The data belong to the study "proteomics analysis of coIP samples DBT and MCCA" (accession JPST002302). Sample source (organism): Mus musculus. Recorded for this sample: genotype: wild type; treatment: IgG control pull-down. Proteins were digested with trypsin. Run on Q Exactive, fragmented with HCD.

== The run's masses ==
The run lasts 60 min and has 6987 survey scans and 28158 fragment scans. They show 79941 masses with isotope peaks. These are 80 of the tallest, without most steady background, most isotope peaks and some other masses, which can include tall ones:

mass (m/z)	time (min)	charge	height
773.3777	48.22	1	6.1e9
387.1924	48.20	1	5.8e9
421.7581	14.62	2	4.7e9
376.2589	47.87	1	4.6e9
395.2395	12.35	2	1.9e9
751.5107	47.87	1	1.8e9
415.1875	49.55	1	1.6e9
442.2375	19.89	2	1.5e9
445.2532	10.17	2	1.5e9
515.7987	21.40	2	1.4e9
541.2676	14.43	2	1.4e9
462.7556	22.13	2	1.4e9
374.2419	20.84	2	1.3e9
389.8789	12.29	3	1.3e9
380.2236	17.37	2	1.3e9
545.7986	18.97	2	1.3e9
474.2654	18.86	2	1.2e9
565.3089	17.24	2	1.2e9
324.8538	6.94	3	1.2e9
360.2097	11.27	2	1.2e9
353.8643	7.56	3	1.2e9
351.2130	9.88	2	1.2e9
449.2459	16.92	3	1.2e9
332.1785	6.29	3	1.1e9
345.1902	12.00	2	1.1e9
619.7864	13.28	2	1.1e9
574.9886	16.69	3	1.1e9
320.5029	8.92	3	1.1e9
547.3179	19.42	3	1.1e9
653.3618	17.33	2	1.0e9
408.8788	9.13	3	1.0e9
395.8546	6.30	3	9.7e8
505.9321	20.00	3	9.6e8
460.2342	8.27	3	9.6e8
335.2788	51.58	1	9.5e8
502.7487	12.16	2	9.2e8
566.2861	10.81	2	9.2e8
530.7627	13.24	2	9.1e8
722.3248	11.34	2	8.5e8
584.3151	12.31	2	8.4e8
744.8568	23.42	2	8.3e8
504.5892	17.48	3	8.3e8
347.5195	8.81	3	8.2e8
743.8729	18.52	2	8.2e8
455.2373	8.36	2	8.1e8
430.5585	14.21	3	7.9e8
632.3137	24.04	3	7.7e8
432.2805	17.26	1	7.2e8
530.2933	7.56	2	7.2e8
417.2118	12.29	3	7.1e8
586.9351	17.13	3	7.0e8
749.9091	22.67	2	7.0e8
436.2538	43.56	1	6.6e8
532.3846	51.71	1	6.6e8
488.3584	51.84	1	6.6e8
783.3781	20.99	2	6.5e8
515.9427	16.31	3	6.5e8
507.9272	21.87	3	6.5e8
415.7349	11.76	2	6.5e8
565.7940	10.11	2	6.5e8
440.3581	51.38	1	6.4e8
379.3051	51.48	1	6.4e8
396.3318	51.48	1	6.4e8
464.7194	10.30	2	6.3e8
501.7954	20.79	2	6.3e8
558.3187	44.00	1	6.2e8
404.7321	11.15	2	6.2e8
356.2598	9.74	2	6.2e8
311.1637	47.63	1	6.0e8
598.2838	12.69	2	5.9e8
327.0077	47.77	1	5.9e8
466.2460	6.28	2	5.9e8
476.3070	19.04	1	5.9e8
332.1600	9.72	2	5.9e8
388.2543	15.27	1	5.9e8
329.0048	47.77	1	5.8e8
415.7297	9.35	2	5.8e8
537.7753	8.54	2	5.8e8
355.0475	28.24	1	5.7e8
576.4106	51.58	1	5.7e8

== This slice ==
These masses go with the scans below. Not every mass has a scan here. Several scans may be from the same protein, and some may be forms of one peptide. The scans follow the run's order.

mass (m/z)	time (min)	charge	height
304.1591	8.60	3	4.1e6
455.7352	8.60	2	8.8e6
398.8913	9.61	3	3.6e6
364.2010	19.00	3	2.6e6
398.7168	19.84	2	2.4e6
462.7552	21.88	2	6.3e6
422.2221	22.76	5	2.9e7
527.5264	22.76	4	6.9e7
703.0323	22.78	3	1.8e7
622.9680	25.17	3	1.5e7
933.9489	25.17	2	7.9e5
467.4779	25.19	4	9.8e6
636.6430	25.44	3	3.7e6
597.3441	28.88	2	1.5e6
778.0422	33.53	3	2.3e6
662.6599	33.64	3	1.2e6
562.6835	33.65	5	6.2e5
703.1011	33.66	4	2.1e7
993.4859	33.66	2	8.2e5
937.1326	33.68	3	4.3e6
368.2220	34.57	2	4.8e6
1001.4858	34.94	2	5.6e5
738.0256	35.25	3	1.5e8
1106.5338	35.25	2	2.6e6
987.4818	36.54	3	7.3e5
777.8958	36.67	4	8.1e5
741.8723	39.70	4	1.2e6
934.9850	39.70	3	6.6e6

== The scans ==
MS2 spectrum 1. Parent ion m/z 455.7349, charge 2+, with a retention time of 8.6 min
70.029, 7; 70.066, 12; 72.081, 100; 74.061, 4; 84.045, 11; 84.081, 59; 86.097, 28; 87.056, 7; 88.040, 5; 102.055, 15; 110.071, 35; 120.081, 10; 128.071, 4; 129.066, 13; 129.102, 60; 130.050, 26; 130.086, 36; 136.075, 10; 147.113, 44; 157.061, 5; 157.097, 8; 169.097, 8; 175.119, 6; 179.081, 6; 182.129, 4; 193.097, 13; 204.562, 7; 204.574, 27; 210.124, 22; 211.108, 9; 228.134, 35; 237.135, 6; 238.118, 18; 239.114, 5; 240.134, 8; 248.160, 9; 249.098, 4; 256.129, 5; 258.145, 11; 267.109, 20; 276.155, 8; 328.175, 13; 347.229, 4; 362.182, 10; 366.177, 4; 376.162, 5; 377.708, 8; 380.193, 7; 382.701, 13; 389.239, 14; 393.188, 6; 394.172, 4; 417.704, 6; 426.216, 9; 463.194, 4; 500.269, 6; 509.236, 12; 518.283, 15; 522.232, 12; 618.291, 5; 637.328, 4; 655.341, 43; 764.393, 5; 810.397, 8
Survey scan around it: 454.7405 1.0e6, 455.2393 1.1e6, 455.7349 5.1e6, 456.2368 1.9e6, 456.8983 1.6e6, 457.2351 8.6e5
Potential peptides:
- [+42.0106]-NVHELEK [0.90]
Source protein: Myosin-6 (Myh6, Q02566) (or a close relative)
Peak annotations:
  72.081 imm. V
  84.045 imm. E-H2O
  84.081 imm. K-NH3
  86.097 imm. L/I
  87.056 imm. N
  102.055 imm. E
  110.071 imm. H
  129.066 a1
  129.102 y1-H2O
  130.086 y1-NH3
  147.113 y1
  157.061 b1
  228.134 a2
  237.135 int VH
  238.118 b2-H2O
  239.114 int HE-CO
  249.098 int HE-H2O
  256.129 b2
  258.145 y2-H2O
  267.109 int HE
  276.155 y2
  328.175 y5 2+
  362.182 int HEL-H2O
  366.177 int VHE
  376.162 b3-NH3
  377.708 y6 2+
  380.193 int HEL
  389.239 y3
  393.188 b3
  500.269 y4-H2O
  509.236 int HELE
  518.283 y4
  522.232 b4
  618.291 b5-NH3
  637.328 y5-H2O
  655.341 y5

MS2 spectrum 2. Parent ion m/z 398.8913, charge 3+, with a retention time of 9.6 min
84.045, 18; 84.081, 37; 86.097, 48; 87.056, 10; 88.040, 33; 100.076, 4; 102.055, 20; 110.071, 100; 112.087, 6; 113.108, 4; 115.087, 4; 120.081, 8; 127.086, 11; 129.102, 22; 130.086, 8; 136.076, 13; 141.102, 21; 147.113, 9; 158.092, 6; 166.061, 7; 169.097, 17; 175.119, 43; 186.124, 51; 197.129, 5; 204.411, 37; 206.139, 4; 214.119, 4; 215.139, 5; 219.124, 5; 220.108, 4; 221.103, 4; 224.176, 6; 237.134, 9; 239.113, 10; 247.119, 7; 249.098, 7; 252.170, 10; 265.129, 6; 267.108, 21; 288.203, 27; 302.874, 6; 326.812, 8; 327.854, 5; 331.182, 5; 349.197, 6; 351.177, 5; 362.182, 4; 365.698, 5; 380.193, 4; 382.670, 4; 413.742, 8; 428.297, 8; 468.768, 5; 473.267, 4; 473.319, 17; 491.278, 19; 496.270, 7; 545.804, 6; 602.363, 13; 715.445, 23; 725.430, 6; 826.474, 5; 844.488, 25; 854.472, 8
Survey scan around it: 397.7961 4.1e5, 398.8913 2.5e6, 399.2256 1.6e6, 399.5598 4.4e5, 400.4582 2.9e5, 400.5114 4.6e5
Potential peptides:
- NVHELEK[+57.0215]IR [0.90]
Source protein: Myosin-6 (Myh6, Q02566)
Peak annotations:
  84.045 imm. E-H2O
  86.097 imm. L/I
  87.056 a1
  102.055 imm. E
  110.071 imm. H
  112.087 imm. R-NH3
  158.092 y1-NH3
  175.119 y1
  186.124 a2
  214.119 b2
  237.134 int VH
  239.113 int HE-CO
  249.098 int HE-H2O
  267.108 int HE
  288.203 y2
  327.854 y7 3+
  351.177 b3
  362.182 int HEL-H2O
  380.193 int HEL
  413.742 y6-H2O 2+
  473.319 y3
  491.278 y7 2+
  602.363 y4
  715.445 y5
  826.474 y6-H2O
  844.488 y6

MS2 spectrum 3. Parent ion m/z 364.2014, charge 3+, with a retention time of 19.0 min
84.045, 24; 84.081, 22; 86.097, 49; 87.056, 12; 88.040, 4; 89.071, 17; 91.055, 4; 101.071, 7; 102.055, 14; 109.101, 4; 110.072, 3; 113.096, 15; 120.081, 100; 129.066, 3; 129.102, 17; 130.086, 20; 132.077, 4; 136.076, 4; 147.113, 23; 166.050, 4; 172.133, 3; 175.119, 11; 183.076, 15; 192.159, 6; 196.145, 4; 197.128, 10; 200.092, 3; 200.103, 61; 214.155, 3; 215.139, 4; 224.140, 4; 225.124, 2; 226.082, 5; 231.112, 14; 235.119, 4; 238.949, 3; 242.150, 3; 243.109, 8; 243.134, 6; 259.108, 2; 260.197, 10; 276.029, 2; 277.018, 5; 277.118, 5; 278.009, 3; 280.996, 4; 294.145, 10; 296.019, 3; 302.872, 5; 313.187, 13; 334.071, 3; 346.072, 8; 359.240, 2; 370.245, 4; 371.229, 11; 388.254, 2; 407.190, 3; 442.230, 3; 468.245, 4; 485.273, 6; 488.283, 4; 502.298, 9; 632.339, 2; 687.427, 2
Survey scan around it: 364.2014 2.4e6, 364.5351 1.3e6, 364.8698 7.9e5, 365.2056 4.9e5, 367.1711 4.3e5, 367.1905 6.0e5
Potential peptides:
- AQLEFNQIK [0.99]
Source protein: Myosin-6 (Myh6, Q02566) (or a close relative)
Peak annotations:
  84.045 imm. E-H2O
  84.081 imm. K-NH3
  86.097 imm. L/I
  87.056 imm. N
  101.071 imm. Q
  102.055 imm. E
  120.081 imm. F
  129.102 y1-H2O
  130.086 y1-NH3
  147.113 y1
  183.076 b2-NH3
  200.103 b2
  214.155 int QL-CO
  215.139 int LE-CO
  225.124 int LE-H2O
  242.150 int QL
  243.109 int NQ
  243.134 int LE
  259.108 int EF-H2O
  260.197 y2
  277.118 int EF
  313.187 b3
  370.245 y3-H2O
  371.229 y3-NH3
  388.254 y3
  442.230 b4
  485.273 y4-NH3
  502.298 y4
  632.339 y5-NH3

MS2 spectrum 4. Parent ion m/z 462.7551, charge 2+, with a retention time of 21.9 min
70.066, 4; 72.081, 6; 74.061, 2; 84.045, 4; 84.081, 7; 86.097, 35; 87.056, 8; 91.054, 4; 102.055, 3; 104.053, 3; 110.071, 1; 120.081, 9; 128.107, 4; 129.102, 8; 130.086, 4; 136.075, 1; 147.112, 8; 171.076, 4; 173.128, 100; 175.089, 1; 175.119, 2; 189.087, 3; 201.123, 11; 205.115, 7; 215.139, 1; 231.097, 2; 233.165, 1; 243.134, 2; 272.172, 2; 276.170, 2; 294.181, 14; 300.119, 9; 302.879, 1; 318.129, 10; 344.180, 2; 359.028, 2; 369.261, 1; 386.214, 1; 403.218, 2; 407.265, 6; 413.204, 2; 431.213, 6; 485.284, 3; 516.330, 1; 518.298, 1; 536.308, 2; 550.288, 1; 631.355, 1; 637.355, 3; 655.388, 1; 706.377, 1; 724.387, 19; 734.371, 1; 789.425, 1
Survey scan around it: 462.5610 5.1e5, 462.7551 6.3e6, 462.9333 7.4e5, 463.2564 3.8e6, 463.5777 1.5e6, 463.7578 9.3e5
Potential peptides:
- SLSTELFK [0.50]
- SLSTEIFK [0.50]
Source protein: Myosin-6 (Myh6, Q02566) (or a close relative)
Peak annotations, taking the likeliest candidate:
  74.061 imm. T
  84.045 imm. E-H2O
  84.081 imm. K-NH3
  86.097 imm. L/I
  102.055 imm. E
  120.081 imm. F
  129.102 y1-H2O
  130.086 y1-NH3
  147.112 y1
  171.076 int ST-H2O
  173.128 a2
  189.087 int ST
  201.123 b2
  215.139 int EL-CO
  231.097 int TE
  243.134 int EL
  276.170 y2-H2O
  294.181 y2
  300.119 int STE-H2O
  318.129 int STE
  344.180 int TEL
  407.265 y3
  431.213 int LSTE
  518.298 y4-H2O
  536.308 y4
  637.355 y5
  706.377 y6-H2O
  724.387 y6
Likely interfering peptide: RVLFDTGLVNPR/3 at m/z 462.93, with y1 175.119, y2 272.172, b3 369.261, y3 386.214, y4 485.284, b4 516.330, b5 631.355, y6 655.388, b7 789.425

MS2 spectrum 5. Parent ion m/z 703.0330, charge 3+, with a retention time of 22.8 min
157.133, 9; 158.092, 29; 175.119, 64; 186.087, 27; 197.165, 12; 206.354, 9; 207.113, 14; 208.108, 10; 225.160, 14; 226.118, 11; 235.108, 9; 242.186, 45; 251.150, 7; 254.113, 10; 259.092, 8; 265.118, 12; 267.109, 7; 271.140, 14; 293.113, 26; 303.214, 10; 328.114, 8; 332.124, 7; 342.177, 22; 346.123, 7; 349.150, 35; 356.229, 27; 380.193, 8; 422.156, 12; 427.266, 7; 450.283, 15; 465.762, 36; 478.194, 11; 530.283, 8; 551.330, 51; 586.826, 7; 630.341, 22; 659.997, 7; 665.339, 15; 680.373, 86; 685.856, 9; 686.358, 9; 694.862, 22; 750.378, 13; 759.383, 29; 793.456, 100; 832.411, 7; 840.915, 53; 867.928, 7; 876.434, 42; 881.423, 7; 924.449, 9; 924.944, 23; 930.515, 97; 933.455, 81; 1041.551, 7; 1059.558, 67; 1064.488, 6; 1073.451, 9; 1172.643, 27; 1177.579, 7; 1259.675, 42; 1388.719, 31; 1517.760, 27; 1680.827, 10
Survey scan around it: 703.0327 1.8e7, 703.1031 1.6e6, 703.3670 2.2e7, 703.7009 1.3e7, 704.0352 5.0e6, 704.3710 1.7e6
Potential peptides:
- LKNAYEESLEHLETFKR [0.99]
Source protein: Myosin-6 (Myh6, Q02566) (or a close relative)
Peak annotations:
  158.092 y1-NH3
  175.119 y1
  186.087 int NA
  207.113 int AY-CO
  225.160 b2-NH3
  235.108 int AY
  242.186 b2
  251.150 int HL
  259.092 int EE
  265.118 int YE-CO
  267.109 int EH
  293.113 int YE
  303.214 y2
  328.114 int EES-H2O
  346.123 int EES
  349.150 int NAY
  356.229 b3
  380.193 int LEH
  422.156 int YEE
  427.266 b4
  450.283 y3
  465.762 y7 2+
  478.194 int NAYE
  530.283 y8 2+
  551.330 y4
  586.826 y9 2+
  630.341 y10 2+
  665.339 y16 3+
  680.373 y5
  685.856 y11-H2O 2+
  686.358 y11-H2O 2+ isotope
  694.862 y11 2+
  750.378 y12-H2O 2+
  759.383 y12 2+
  793.456 y6
  840.915 y13 2+
  867.928 y14-NH3 2+
  876.434 y14 2+
  924.449 y15-H2O 2+
  924.944 y15-NH3 2+
  930.515 y7
  933.455 y15 2+
  1041.551 y8-H2O
  1059.558 y8
  1172.643 y9
  1177.579 b10
  1259.675 y10
  1388.719 y11
  1517.760 y12
  1680.827 y13

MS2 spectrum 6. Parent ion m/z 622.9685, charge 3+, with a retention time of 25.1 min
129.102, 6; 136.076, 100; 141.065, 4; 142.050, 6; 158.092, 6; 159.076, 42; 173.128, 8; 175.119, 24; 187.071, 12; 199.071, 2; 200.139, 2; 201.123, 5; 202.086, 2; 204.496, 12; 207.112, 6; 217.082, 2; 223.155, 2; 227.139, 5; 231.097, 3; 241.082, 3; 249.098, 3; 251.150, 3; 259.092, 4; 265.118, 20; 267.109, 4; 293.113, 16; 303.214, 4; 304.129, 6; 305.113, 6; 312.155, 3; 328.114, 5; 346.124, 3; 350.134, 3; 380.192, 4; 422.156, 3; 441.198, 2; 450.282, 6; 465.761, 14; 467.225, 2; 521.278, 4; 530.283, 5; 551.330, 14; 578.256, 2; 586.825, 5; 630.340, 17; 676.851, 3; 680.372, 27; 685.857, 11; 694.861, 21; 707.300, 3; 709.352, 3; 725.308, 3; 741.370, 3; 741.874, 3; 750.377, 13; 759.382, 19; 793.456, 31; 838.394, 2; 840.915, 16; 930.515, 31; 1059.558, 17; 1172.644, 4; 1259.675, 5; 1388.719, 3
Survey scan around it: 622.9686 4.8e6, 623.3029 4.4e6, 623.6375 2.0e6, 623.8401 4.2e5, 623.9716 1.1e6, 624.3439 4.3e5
Relative to scan 5, this peptide measures about 240.19 Da lighter. The peaks in common include scan 5's y9, y9 2+, y10, y10 2+, y11, y11 2+, y12 2+ and y13 2+. Shifted by that mass: scan 5's b4 to 187.071 (b2 here).
Potential peptides:
- N[+0.9840]AYEESLEHLETFKR [0.98]
Source protein: Myosin-6 (Myh6, Q02566) (or a close relative)
Peak annotations:
  136.076 imm. Y
  158.092 y1-NH3
  159.076 a2
  173.128 int SL-CO
  175.119 y1
  187.071 b2
  199.071 int ES-H2O
  201.123 int SL
  217.082 int ES
  223.155 int HL-CO
  231.097 int ET
  241.082 int EE-H2O
  249.098 int EH-H2O
  251.150 int HL
  259.092 int EE
  265.118 int YE-CO
  267.109 int EH
  293.113 int YE
  303.214 y2
  328.114 int EES-H2O
  346.124 int EES
  350.134 b3
  380.192 int LEH
  422.156 int YEE
  450.282 y3
  465.761 y7 2+
  467.225 int SLEH
  521.278 y8-H2O 2+
  530.283 y8 2+
  551.330 y4
  586.825 y9 2+
  630.340 y10 2+
  680.372 y5
  685.857 y11-H2O 2+
  694.861 y11 2+
  750.377 y12-H2O 2+
  759.382 y12 2+
  793.456 y6
  840.915 y13 2+
  930.515 y7
  1059.558 y8
  1172.644 y9
  1259.675 y10
  1388.719 y11

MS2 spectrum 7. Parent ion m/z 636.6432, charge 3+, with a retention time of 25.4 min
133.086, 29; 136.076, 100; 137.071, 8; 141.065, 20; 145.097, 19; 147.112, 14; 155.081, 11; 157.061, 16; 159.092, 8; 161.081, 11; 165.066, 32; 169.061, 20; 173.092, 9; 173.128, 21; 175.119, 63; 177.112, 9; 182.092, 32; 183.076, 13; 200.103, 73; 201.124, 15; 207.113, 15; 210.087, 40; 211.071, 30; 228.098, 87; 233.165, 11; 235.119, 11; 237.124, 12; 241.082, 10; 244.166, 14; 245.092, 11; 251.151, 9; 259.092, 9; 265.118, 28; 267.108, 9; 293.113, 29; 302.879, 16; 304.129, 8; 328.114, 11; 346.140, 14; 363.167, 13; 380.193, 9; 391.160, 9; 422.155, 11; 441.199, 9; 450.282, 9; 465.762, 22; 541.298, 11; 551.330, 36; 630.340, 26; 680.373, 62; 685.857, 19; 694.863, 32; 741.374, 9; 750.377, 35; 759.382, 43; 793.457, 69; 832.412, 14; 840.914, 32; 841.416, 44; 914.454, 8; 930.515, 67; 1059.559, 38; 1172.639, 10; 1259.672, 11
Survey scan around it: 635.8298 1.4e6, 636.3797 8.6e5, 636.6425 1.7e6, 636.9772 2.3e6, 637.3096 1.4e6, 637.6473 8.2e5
Against scan 6, the neutral mass is about 41.02 Da heavier. Recurring here: scan 6's y7 2+, y8, y9, y10, y10 2+, y11 2+, y12 2+ and y13 2+. Moved by the same mass: scan 6's b2 to 228.098, b3 to 391.160.
Potential peptides:
- [+42.0106]-NAYEESLEHLETFKR [0.85]
Source protein: Myosin-6 (Myh6, Q02566) (or a close relative)
Peak annotations:
  136.076 imm. Y
  157.061 b1
  173.128 int SL-CO
  175.119 y1
  200.103 a2
  201.124 int SL
  210.087 b2-H2O
  211.071 b2-NH3
  228.098 b2
  241.082 int EE-H2O
  251.151 int HL
  259.092 int EE
  265.118 int YE-CO
  267.108 int EH
  293.113 int YE
  363.167 a3
  380.193 int LEH
  391.160 b3
  422.155 int YEE
  450.282 y3
  465.762 y7 2+
  551.330 y4
  630.340 y10 2+
  680.373 y5
  685.857 y11-H2O 2+
  694.863 y11 2+
  750.377 y12-H2O 2+
  759.382 y12 2+
  793.457 y6
  840.914 y13 2+
  841.416 y13 2+ isotope
  930.515 y7
  1059.559 y8
  1172.639 y9
  1259.672 y10

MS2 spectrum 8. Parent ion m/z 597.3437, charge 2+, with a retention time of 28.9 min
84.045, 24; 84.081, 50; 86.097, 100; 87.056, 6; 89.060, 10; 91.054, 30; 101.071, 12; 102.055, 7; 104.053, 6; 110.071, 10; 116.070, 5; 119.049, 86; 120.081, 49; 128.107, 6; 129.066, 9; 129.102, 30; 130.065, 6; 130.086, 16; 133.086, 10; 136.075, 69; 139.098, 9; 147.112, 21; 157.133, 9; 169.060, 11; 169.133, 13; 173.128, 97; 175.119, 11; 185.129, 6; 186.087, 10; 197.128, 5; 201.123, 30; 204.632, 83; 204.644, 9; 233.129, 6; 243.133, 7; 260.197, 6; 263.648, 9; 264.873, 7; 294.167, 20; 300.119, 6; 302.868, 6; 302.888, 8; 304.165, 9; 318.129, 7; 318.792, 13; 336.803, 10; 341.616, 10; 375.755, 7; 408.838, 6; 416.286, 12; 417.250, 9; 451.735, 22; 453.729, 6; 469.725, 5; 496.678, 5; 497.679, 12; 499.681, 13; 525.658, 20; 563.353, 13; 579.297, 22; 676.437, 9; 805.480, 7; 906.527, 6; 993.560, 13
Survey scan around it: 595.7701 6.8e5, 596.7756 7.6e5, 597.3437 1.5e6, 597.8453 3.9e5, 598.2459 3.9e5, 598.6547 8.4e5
Potential peptides:
- SLSTELFK[+27.9949]LK [0.35]
- SLSTELFK[+27.9949]IK [0.35]
Source protein: Myosin-6 (Myh6, Q02566) (or a close relative), if the peptide is right
Peak annotations, taking the likeliest candidate:
  84.045 imm. E-H2O
  84.081 imm. K-NH3
  86.097 imm. L/I
  102.055 imm. E
  120.081 imm. F
  129.102 y1-H2O
  130.086 y1-NH3
  147.112 y1
  173.128 a2
  201.123 b2
  260.197 y2
  300.119 int STE-H2O
  318.129 int STE
  416.286 y3
  417.250 int LFK[+27.9949]
  563.353 y4
  676.437 y5
  805.480 y6
  906.527 y7
  993.560 y8

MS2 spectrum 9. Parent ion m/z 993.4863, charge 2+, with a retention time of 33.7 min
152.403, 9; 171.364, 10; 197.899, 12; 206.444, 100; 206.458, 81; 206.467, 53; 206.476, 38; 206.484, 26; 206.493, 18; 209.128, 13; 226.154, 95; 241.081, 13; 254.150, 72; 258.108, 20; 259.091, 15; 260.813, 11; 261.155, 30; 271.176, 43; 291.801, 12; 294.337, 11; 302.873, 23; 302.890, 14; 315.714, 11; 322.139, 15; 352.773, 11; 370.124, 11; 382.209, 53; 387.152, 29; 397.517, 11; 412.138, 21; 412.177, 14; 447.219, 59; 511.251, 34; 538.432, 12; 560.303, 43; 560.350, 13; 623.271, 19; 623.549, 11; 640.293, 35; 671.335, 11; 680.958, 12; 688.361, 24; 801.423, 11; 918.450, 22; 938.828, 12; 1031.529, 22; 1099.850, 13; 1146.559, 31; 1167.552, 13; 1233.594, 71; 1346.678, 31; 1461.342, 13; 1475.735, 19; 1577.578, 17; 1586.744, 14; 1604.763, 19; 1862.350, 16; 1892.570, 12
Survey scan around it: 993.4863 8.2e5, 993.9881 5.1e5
Potential peptides:
- [+26.0157]-NLQEEISDLTEQLGEGGK [0.85]
Source protein: Myosin-6 (Myh6, Q02566)
Peak annotations:
  226.154 a2
  241.081 int EE-H2O
  254.150 b2
  258.108 int QE
  259.091 int EE
  261.155 y3
  382.209 b3
  387.152 int QEE
  447.219 y5
  511.251 b4
  560.303 y6
  623.271 b5-NH3
  640.293 b5
  671.335 y7-NH3
  688.361 y7
  918.450 y9
  1031.529 y10
  1146.559 y11
  1233.594 y12
  1346.678 y13
  1586.744 y15-H2O
  1604.763 y15

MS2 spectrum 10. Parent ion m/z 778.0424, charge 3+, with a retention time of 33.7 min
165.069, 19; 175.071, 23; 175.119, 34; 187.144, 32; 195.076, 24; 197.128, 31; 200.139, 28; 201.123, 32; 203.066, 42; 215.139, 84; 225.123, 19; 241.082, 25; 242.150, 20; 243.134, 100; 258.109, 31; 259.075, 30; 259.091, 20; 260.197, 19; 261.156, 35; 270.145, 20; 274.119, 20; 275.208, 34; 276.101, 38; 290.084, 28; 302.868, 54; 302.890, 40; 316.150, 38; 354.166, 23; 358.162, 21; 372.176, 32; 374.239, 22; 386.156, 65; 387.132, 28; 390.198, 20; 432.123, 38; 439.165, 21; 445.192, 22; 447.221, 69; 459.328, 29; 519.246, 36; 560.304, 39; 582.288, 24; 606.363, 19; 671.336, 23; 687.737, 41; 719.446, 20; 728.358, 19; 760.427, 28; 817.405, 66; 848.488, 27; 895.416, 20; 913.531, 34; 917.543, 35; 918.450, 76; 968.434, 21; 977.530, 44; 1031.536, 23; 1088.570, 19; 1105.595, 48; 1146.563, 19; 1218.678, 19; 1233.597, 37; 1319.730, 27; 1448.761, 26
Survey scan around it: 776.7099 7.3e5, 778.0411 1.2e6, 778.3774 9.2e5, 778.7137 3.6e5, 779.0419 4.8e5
Potential peptides:
- EN[+0.9840]KNLQEEISDLTEQLGEGGK [0.45]
- ENKN[+0.9840]LQEEISDLTEQLGEGGK [0.40]
- ENKNLQ[+0.9840]EEISDLTEQLGEGGK [0.10]
Source protein: Myosin-6 (Myh6, Q02566)
Peak annotations, taking the likeliest candidate:
  261.156 y3
  316.150 int ISD
  354.166 int EEI-H2O
  372.176 int EEI
  390.198 y4
  445.192 int EISD
  447.221 y5
  560.304 y6
  582.288 b5-H2O
  671.336 y7-NH3
  728.358 b6
  817.405 y8
  918.450 y9
  968.434 b8-H2O
  1031.536 y10
  1146.563 y11
  1233.597 y12

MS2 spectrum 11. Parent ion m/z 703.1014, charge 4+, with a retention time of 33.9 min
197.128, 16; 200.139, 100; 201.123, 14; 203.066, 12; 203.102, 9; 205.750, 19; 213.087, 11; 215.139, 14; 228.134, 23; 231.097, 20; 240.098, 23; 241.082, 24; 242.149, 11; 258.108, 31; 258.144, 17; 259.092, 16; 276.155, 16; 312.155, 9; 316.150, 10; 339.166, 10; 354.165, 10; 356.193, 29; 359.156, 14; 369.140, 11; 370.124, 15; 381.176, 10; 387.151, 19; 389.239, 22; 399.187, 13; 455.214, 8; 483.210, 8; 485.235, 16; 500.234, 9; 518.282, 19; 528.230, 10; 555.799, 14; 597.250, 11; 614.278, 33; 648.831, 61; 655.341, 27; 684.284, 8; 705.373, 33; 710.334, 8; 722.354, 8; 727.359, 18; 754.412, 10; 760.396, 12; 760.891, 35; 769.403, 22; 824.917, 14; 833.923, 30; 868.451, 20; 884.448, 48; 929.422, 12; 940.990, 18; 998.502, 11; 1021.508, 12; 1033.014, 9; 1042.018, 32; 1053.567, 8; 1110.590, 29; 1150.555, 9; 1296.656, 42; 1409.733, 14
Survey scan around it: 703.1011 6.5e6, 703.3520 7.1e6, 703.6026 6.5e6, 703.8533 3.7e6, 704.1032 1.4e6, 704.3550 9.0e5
Against scan 1, this peptide measures about 1898.92 Da heavier. Shared peaks include that scan's y2, y3, y4 and y5.
Potential peptides:
- NLQEEISDLTEQLGEGGKNVHELEK [0.99]
Source protein: Myosin-6 (Myh6, Q02566)
Peak annotations:
  197.128 int LT-H2O
  200.139 a2
  201.123 int IS
  203.066 int SD
  203.102 int TE-CO
  213.087 int TE-H2O
  215.139 int LT
  228.134 b2
  231.097 int TE
  240.098 int QE-H2O
  241.082 int EE-H2O
  242.149 int LQ
  258.108 int QE
  258.144 y2-H2O
  259.092 int EE
  276.155 y2
  316.150 int ISD
  339.166 b3-NH3
  356.193 b3
  359.156 int TEQ
  369.140 int QEE-H2O
  387.151 int QEE
  389.239 y3
  485.235 b4
  500.234 int LQEE
  518.282 y4
  555.799 y10 2+
  597.250 b5-NH3
  614.278 b5
  648.831 y12 2+
  655.341 y5
  705.373 y13 2+
  710.334 b6-NH3
  727.359 b6
  754.412 y6
  760.396 y14-H2O 2+
  760.891 y14-NH3 2+
  769.403 y14 2+
  824.917 y15-H2O 2+
  833.923 y15 2+
  868.451 y7
  884.448 y16 2+
  929.422 b8
  940.990 y17 2+
  998.502 y18 2+
  1033.014 y19-H2O 2+
  1042.018 y19 2+
  1053.567 y9
  1110.590 y10
  1296.656 y12
  1409.733 y13

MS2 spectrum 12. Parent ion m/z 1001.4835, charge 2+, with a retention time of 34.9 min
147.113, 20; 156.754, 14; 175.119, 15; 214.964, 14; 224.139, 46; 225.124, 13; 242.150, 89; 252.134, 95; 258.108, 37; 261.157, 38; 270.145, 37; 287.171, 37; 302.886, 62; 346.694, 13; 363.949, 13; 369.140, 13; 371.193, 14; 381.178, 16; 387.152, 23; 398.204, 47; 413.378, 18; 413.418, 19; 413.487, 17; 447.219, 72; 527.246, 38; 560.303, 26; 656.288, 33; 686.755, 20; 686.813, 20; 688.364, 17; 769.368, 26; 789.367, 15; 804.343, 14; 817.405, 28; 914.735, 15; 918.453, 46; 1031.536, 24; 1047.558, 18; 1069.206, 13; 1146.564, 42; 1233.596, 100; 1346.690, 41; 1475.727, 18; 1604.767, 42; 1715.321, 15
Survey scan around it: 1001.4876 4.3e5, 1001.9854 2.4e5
Relative to scan 9, this peptide measures about 15.99 Da heavier. Shared peaks include that scan's y6, y7, y9, y10, y11, y12, y13 and y15. Shifted by that mass: scan 9's b2 to 270.145, b3 to 398.204, b4 to 527.246, b5 to 656.288.
Potential peptides:
- [+42.0106]-NLQEEISDLTEQLGEGGK [0.75]
Source protein: Myosin-6 (Myh6, Q02566), if the peptide is right
Peak annotations:
  147.113 y1
  242.150 a2
  252.134 b2-H2O
  258.108 int QE
  261.157 y3
  270.145 b2
  369.140 int QEE-H2O
  371.193 int LQE
  381.178 b3-NH3
  387.152 int QEE
  398.204 b3
  447.219 y5
  527.246 b4
  560.303 y6
  656.288 b5
  688.364 y7
  769.368 b6
  817.405 y8
  918.453 y9
  1031.536 y10
  1146.564 y11
  1233.596 y12
  1346.690 y13
  1475.727 y14
  1604.767 y15

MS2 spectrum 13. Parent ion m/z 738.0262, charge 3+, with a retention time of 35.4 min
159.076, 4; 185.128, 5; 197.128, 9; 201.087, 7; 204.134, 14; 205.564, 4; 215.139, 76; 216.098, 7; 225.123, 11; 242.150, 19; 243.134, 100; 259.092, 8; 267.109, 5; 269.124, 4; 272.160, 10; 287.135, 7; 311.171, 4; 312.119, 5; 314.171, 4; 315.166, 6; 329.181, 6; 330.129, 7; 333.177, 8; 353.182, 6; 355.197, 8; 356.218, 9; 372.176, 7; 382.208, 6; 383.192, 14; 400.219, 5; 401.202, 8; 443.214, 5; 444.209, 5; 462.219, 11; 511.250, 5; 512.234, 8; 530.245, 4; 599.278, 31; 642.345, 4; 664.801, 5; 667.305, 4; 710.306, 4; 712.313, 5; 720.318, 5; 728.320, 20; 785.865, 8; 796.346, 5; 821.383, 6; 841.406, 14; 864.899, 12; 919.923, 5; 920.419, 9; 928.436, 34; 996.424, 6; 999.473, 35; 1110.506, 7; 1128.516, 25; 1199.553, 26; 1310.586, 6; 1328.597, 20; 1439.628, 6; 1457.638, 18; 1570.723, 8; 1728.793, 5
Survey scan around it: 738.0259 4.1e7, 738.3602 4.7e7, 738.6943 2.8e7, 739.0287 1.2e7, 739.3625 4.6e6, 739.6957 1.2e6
Potential peptides:
- LELQSALEEAEASLEHEEGK [0.99]
Source protein: Myosin-6 (Myh6, Q02566) (or a close relative)
Peak annotations:
  159.076 int SA
  185.128 int AL
  201.087 int EA
  204.134 y2
  215.139 a2
  216.098 int QS
  225.123 b2-H2O
  242.150 int LQ
  243.134 b2
  259.092 int EE
  267.109 int EH
  269.124 int QSA-H2O
  272.160 int SAL
  287.135 int QSA
  311.171 int LQS-H2O
  312.119 int EEA-H2O
  314.171 int ALE
  315.166 y3-H2O
  329.181 int LQS
  330.129 int EEA
  333.177 y3
  356.218 b3
  372.176 int LEE
  400.219 int LQSA
  401.202 int SALE
  443.214 int ALEE
  444.209 y4-H2O
  462.219 y4
  599.278 y5
  642.345 b6
  664.801 y12 2+
  710.306 y6-H2O
  720.318 y13-H2O 2+
  728.320 y6
  785.865 y14 2+
  821.383 y15 2+
  841.406 y7
  864.899 y16 2+
  919.923 y17-H2O 2+
  920.419 y17-NH3 2+
  928.436 y8
  999.473 y9
  1110.506 y10-H2O
  1128.516 y10
  1199.553 y11
  1310.586 y12-H2O
  1328.597 y12
  1439.628 y13-H2O
  1457.638 y13
  1570.723 y14
  1728.793 y16

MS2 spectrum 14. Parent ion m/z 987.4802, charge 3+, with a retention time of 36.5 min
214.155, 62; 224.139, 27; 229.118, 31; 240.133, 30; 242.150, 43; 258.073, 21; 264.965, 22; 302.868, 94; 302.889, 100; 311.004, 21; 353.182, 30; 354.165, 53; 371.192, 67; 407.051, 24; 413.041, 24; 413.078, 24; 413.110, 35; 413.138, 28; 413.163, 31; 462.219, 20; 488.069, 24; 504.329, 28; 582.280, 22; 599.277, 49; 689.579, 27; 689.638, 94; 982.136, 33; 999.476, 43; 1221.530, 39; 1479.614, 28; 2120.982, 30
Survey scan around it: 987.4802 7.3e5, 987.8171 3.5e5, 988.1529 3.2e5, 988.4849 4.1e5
Potential peptides:
- QLEVEKLELQSALEEAEASLEHEEGK + a sodium ion in place of a proton (+21.982 Da) (site open) [0.40]
Source protein: Myosin-6 (Myh6, Q02566), if the peptide is right
Peak annotations:
  214.155 a2
  224.139 b2-H2O
  229.118 int EV
  242.150 b2
  353.182 b3-H2O
  354.165 b3-NH3
  371.192 b3
  462.219 y4
  582.280 b5-NH3
  599.277 y5
  999.476 y9
  1221.530 y11
  1479.614 y13
  2120.982 y19

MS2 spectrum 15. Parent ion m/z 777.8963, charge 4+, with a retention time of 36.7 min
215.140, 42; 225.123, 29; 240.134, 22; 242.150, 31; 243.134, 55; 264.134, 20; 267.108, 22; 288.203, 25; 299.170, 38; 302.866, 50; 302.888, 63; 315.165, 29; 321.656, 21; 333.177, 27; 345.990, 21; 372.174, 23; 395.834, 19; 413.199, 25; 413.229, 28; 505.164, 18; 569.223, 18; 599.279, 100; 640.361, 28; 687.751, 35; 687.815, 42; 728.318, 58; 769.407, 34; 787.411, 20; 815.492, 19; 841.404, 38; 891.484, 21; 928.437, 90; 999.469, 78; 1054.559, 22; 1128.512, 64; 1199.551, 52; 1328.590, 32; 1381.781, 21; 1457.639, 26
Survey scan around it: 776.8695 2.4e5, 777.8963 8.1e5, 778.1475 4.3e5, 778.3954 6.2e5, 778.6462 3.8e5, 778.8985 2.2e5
Relative to scan 13, this peptide measures about 896.50 Da heavier. The peaks in common include that scan's y6, y7, y8, y9, y10, y11, y12 and y13.
Potential peptides:
- [+42.0106]-KQLEVEKLELQSALEEAEASLEHEEGK [0.85]
Source protein: Myosin-6 (Myh6, Q02566)
Peak annotations:
  215.140 int LE-CO
  225.123 int LE-H2O
  242.150 int QL
  243.134 int LE
  267.108 int EH
  299.170 b2
  315.165 y3-H2O
  333.177 y3
  372.174 int LEE
  599.279 y5
  640.361 b5
  728.318 y6
  769.407 b6
  841.404 y7
  928.437 y8
  999.469 y9
  1128.512 y10
  1199.551 y11
  1328.590 y12
  1457.639 y13

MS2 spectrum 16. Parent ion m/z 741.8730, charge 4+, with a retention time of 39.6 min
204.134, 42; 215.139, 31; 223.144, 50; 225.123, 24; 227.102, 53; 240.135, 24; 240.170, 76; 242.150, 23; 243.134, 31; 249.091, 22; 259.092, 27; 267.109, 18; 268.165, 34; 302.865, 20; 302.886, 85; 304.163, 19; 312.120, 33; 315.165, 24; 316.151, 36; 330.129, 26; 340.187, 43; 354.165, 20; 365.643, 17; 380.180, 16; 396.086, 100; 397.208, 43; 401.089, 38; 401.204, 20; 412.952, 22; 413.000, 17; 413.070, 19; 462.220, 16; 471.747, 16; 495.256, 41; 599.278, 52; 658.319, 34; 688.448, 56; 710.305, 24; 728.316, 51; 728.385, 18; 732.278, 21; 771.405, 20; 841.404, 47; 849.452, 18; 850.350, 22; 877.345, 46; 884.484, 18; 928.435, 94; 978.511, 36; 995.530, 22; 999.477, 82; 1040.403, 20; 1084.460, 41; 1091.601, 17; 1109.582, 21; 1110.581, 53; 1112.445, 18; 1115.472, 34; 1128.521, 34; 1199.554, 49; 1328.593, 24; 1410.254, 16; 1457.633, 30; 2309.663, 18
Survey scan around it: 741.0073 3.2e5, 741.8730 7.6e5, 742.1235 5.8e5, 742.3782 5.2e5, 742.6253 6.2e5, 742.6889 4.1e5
Compared with scan 13, this peptide measures about 752.41 Da heavier. Recurring here: scan 13's y6, y7, y8, y9, y10, y11, y12 and y13. Shifted by that mass: that scan's b2 to 995.530 (b8 here).
Potential peptides:
- [+26.0157]-QLEVEKLELQSALEEAEASLEHEEGK [0.75]
Source protein: Myosin-6 (Myh6, Q02566), if the peptide is right
Peak annotations:
  204.134 y2
  215.139 int LE-CO
  225.123 int LE-H2O
  240.170 a2
  242.150 int LQ
  243.134 int LE
  259.092 int EE
  267.109 int EH
  268.165 b2
  312.120 int EEA-H2O
  315.165 y3-H2O
  316.151 y3-NH3
  330.129 int EEA
  380.180 b3-NH3
  397.208 b3
  401.204 int SALE
  462.220 y4
  599.278 y5
  710.305 y6-H2O
  728.316 y6
  841.404 y7
  928.435 y8
  978.511 b8-NH3
  995.530 b8
  999.477 y9
  1091.601 b9-NH3
  1128.521 y10
  1199.554 y11
  1328.593 y12
  1457.633 y13

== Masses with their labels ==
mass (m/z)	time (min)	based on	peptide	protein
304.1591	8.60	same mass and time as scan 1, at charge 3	[+42.0106]-NVHELEK	Myh6 (or a close relative)
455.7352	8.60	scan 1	[+42.0106]-NVHELEK	Myh6 (or a close relative)
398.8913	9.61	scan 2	NVHELEK[+57.0215]IR	Myh6
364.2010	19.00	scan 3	AQLEFNQIK	Myh6 (or a close relative)
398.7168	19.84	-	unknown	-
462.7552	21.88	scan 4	SLSTELFK (I or L uncertain)	Myh6 (or a close relative)
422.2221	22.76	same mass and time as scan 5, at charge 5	LKNAYEESLEHLETFKR	Myh6 (or a close relative)
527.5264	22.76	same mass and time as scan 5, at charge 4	LKNAYEESLEHLETFKR	Myh6 (or a close relative)
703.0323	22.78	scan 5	LKNAYEESLEHLETFKR	Myh6 (or a close relative)
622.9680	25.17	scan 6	N[+0.9840]AYEESLEHLETFKR	Myh6 (or a close relative)
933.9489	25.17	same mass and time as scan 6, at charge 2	N[+0.9840]AYEESLEHLETFKR	Myh6 (or a close relative)
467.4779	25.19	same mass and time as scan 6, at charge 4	N[+0.9840]AYEESLEHLETFKR	Myh6 (or a close relative)
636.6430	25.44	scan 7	[+42.0106]-NAYEESLEHLETFKR	Myh6 (or a close relative)
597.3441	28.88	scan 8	SLSTELFK[+27.9949]LK (only a guess)	Myh6 (or a close relative), if the peptide is right
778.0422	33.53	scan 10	EN[+0.9840]KNLQEEISDLTEQLGEGGK (site uncertain)	Myh6
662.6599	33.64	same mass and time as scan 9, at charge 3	[+26.0157]-NLQEEISDLTEQLGEGGK	Myh6
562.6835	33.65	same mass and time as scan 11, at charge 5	NLQEEISDLTEQLGEGGKNVHELEK	Myh6
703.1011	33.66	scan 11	NLQEEISDLTEQLGEGGKNVHELEK	Myh6
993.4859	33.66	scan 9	[+26.0157]-NLQEEISDLTEQLGEGGK	Myh6
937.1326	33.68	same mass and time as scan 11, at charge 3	NLQEEISDLTEQLGEGGKNVHELEK	Myh6
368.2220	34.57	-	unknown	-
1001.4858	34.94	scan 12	[+42.0106]-NLQEEISDLTEQLGEGGK (uncertain)	Myh6, if the peptide is right
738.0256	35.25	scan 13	LELQSALEEAEASLEHEEGK	Myh6 (or a close relative)
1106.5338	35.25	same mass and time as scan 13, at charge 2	LELQSALEEAEASLEHEEGK	Myh6 (or a close relative)
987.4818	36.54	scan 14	QLEVEKLELQSALEEAEASLEHEEGK, carrying a sodium ion in place of a proton (+21.982 Da) at an undetermined site (only a guess)	Myh6, if the peptide is right
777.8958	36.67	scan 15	[+42.0106]-KQLEVEKLELQSALEEAEASLEHEEGK	Myh6
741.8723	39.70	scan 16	[+26.0157]-QLEVEKLELQSALEEAEASLEHEEGK (uncertain)	Myh6, if the peptide is right
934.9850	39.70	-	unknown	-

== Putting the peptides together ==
- Scans 1, 2, 3, 4, 5, 6, 7, 9, 10, 11, 13 and 15: 11 peptides of Myosin-6 (Myh6, Q02566). These scans cover residues 1478-1559 and 1563-1571 of its 1938 residues. 6 of the peptides could also come from a close relative. Scans 8, 12, 14 and 16 may belong here too.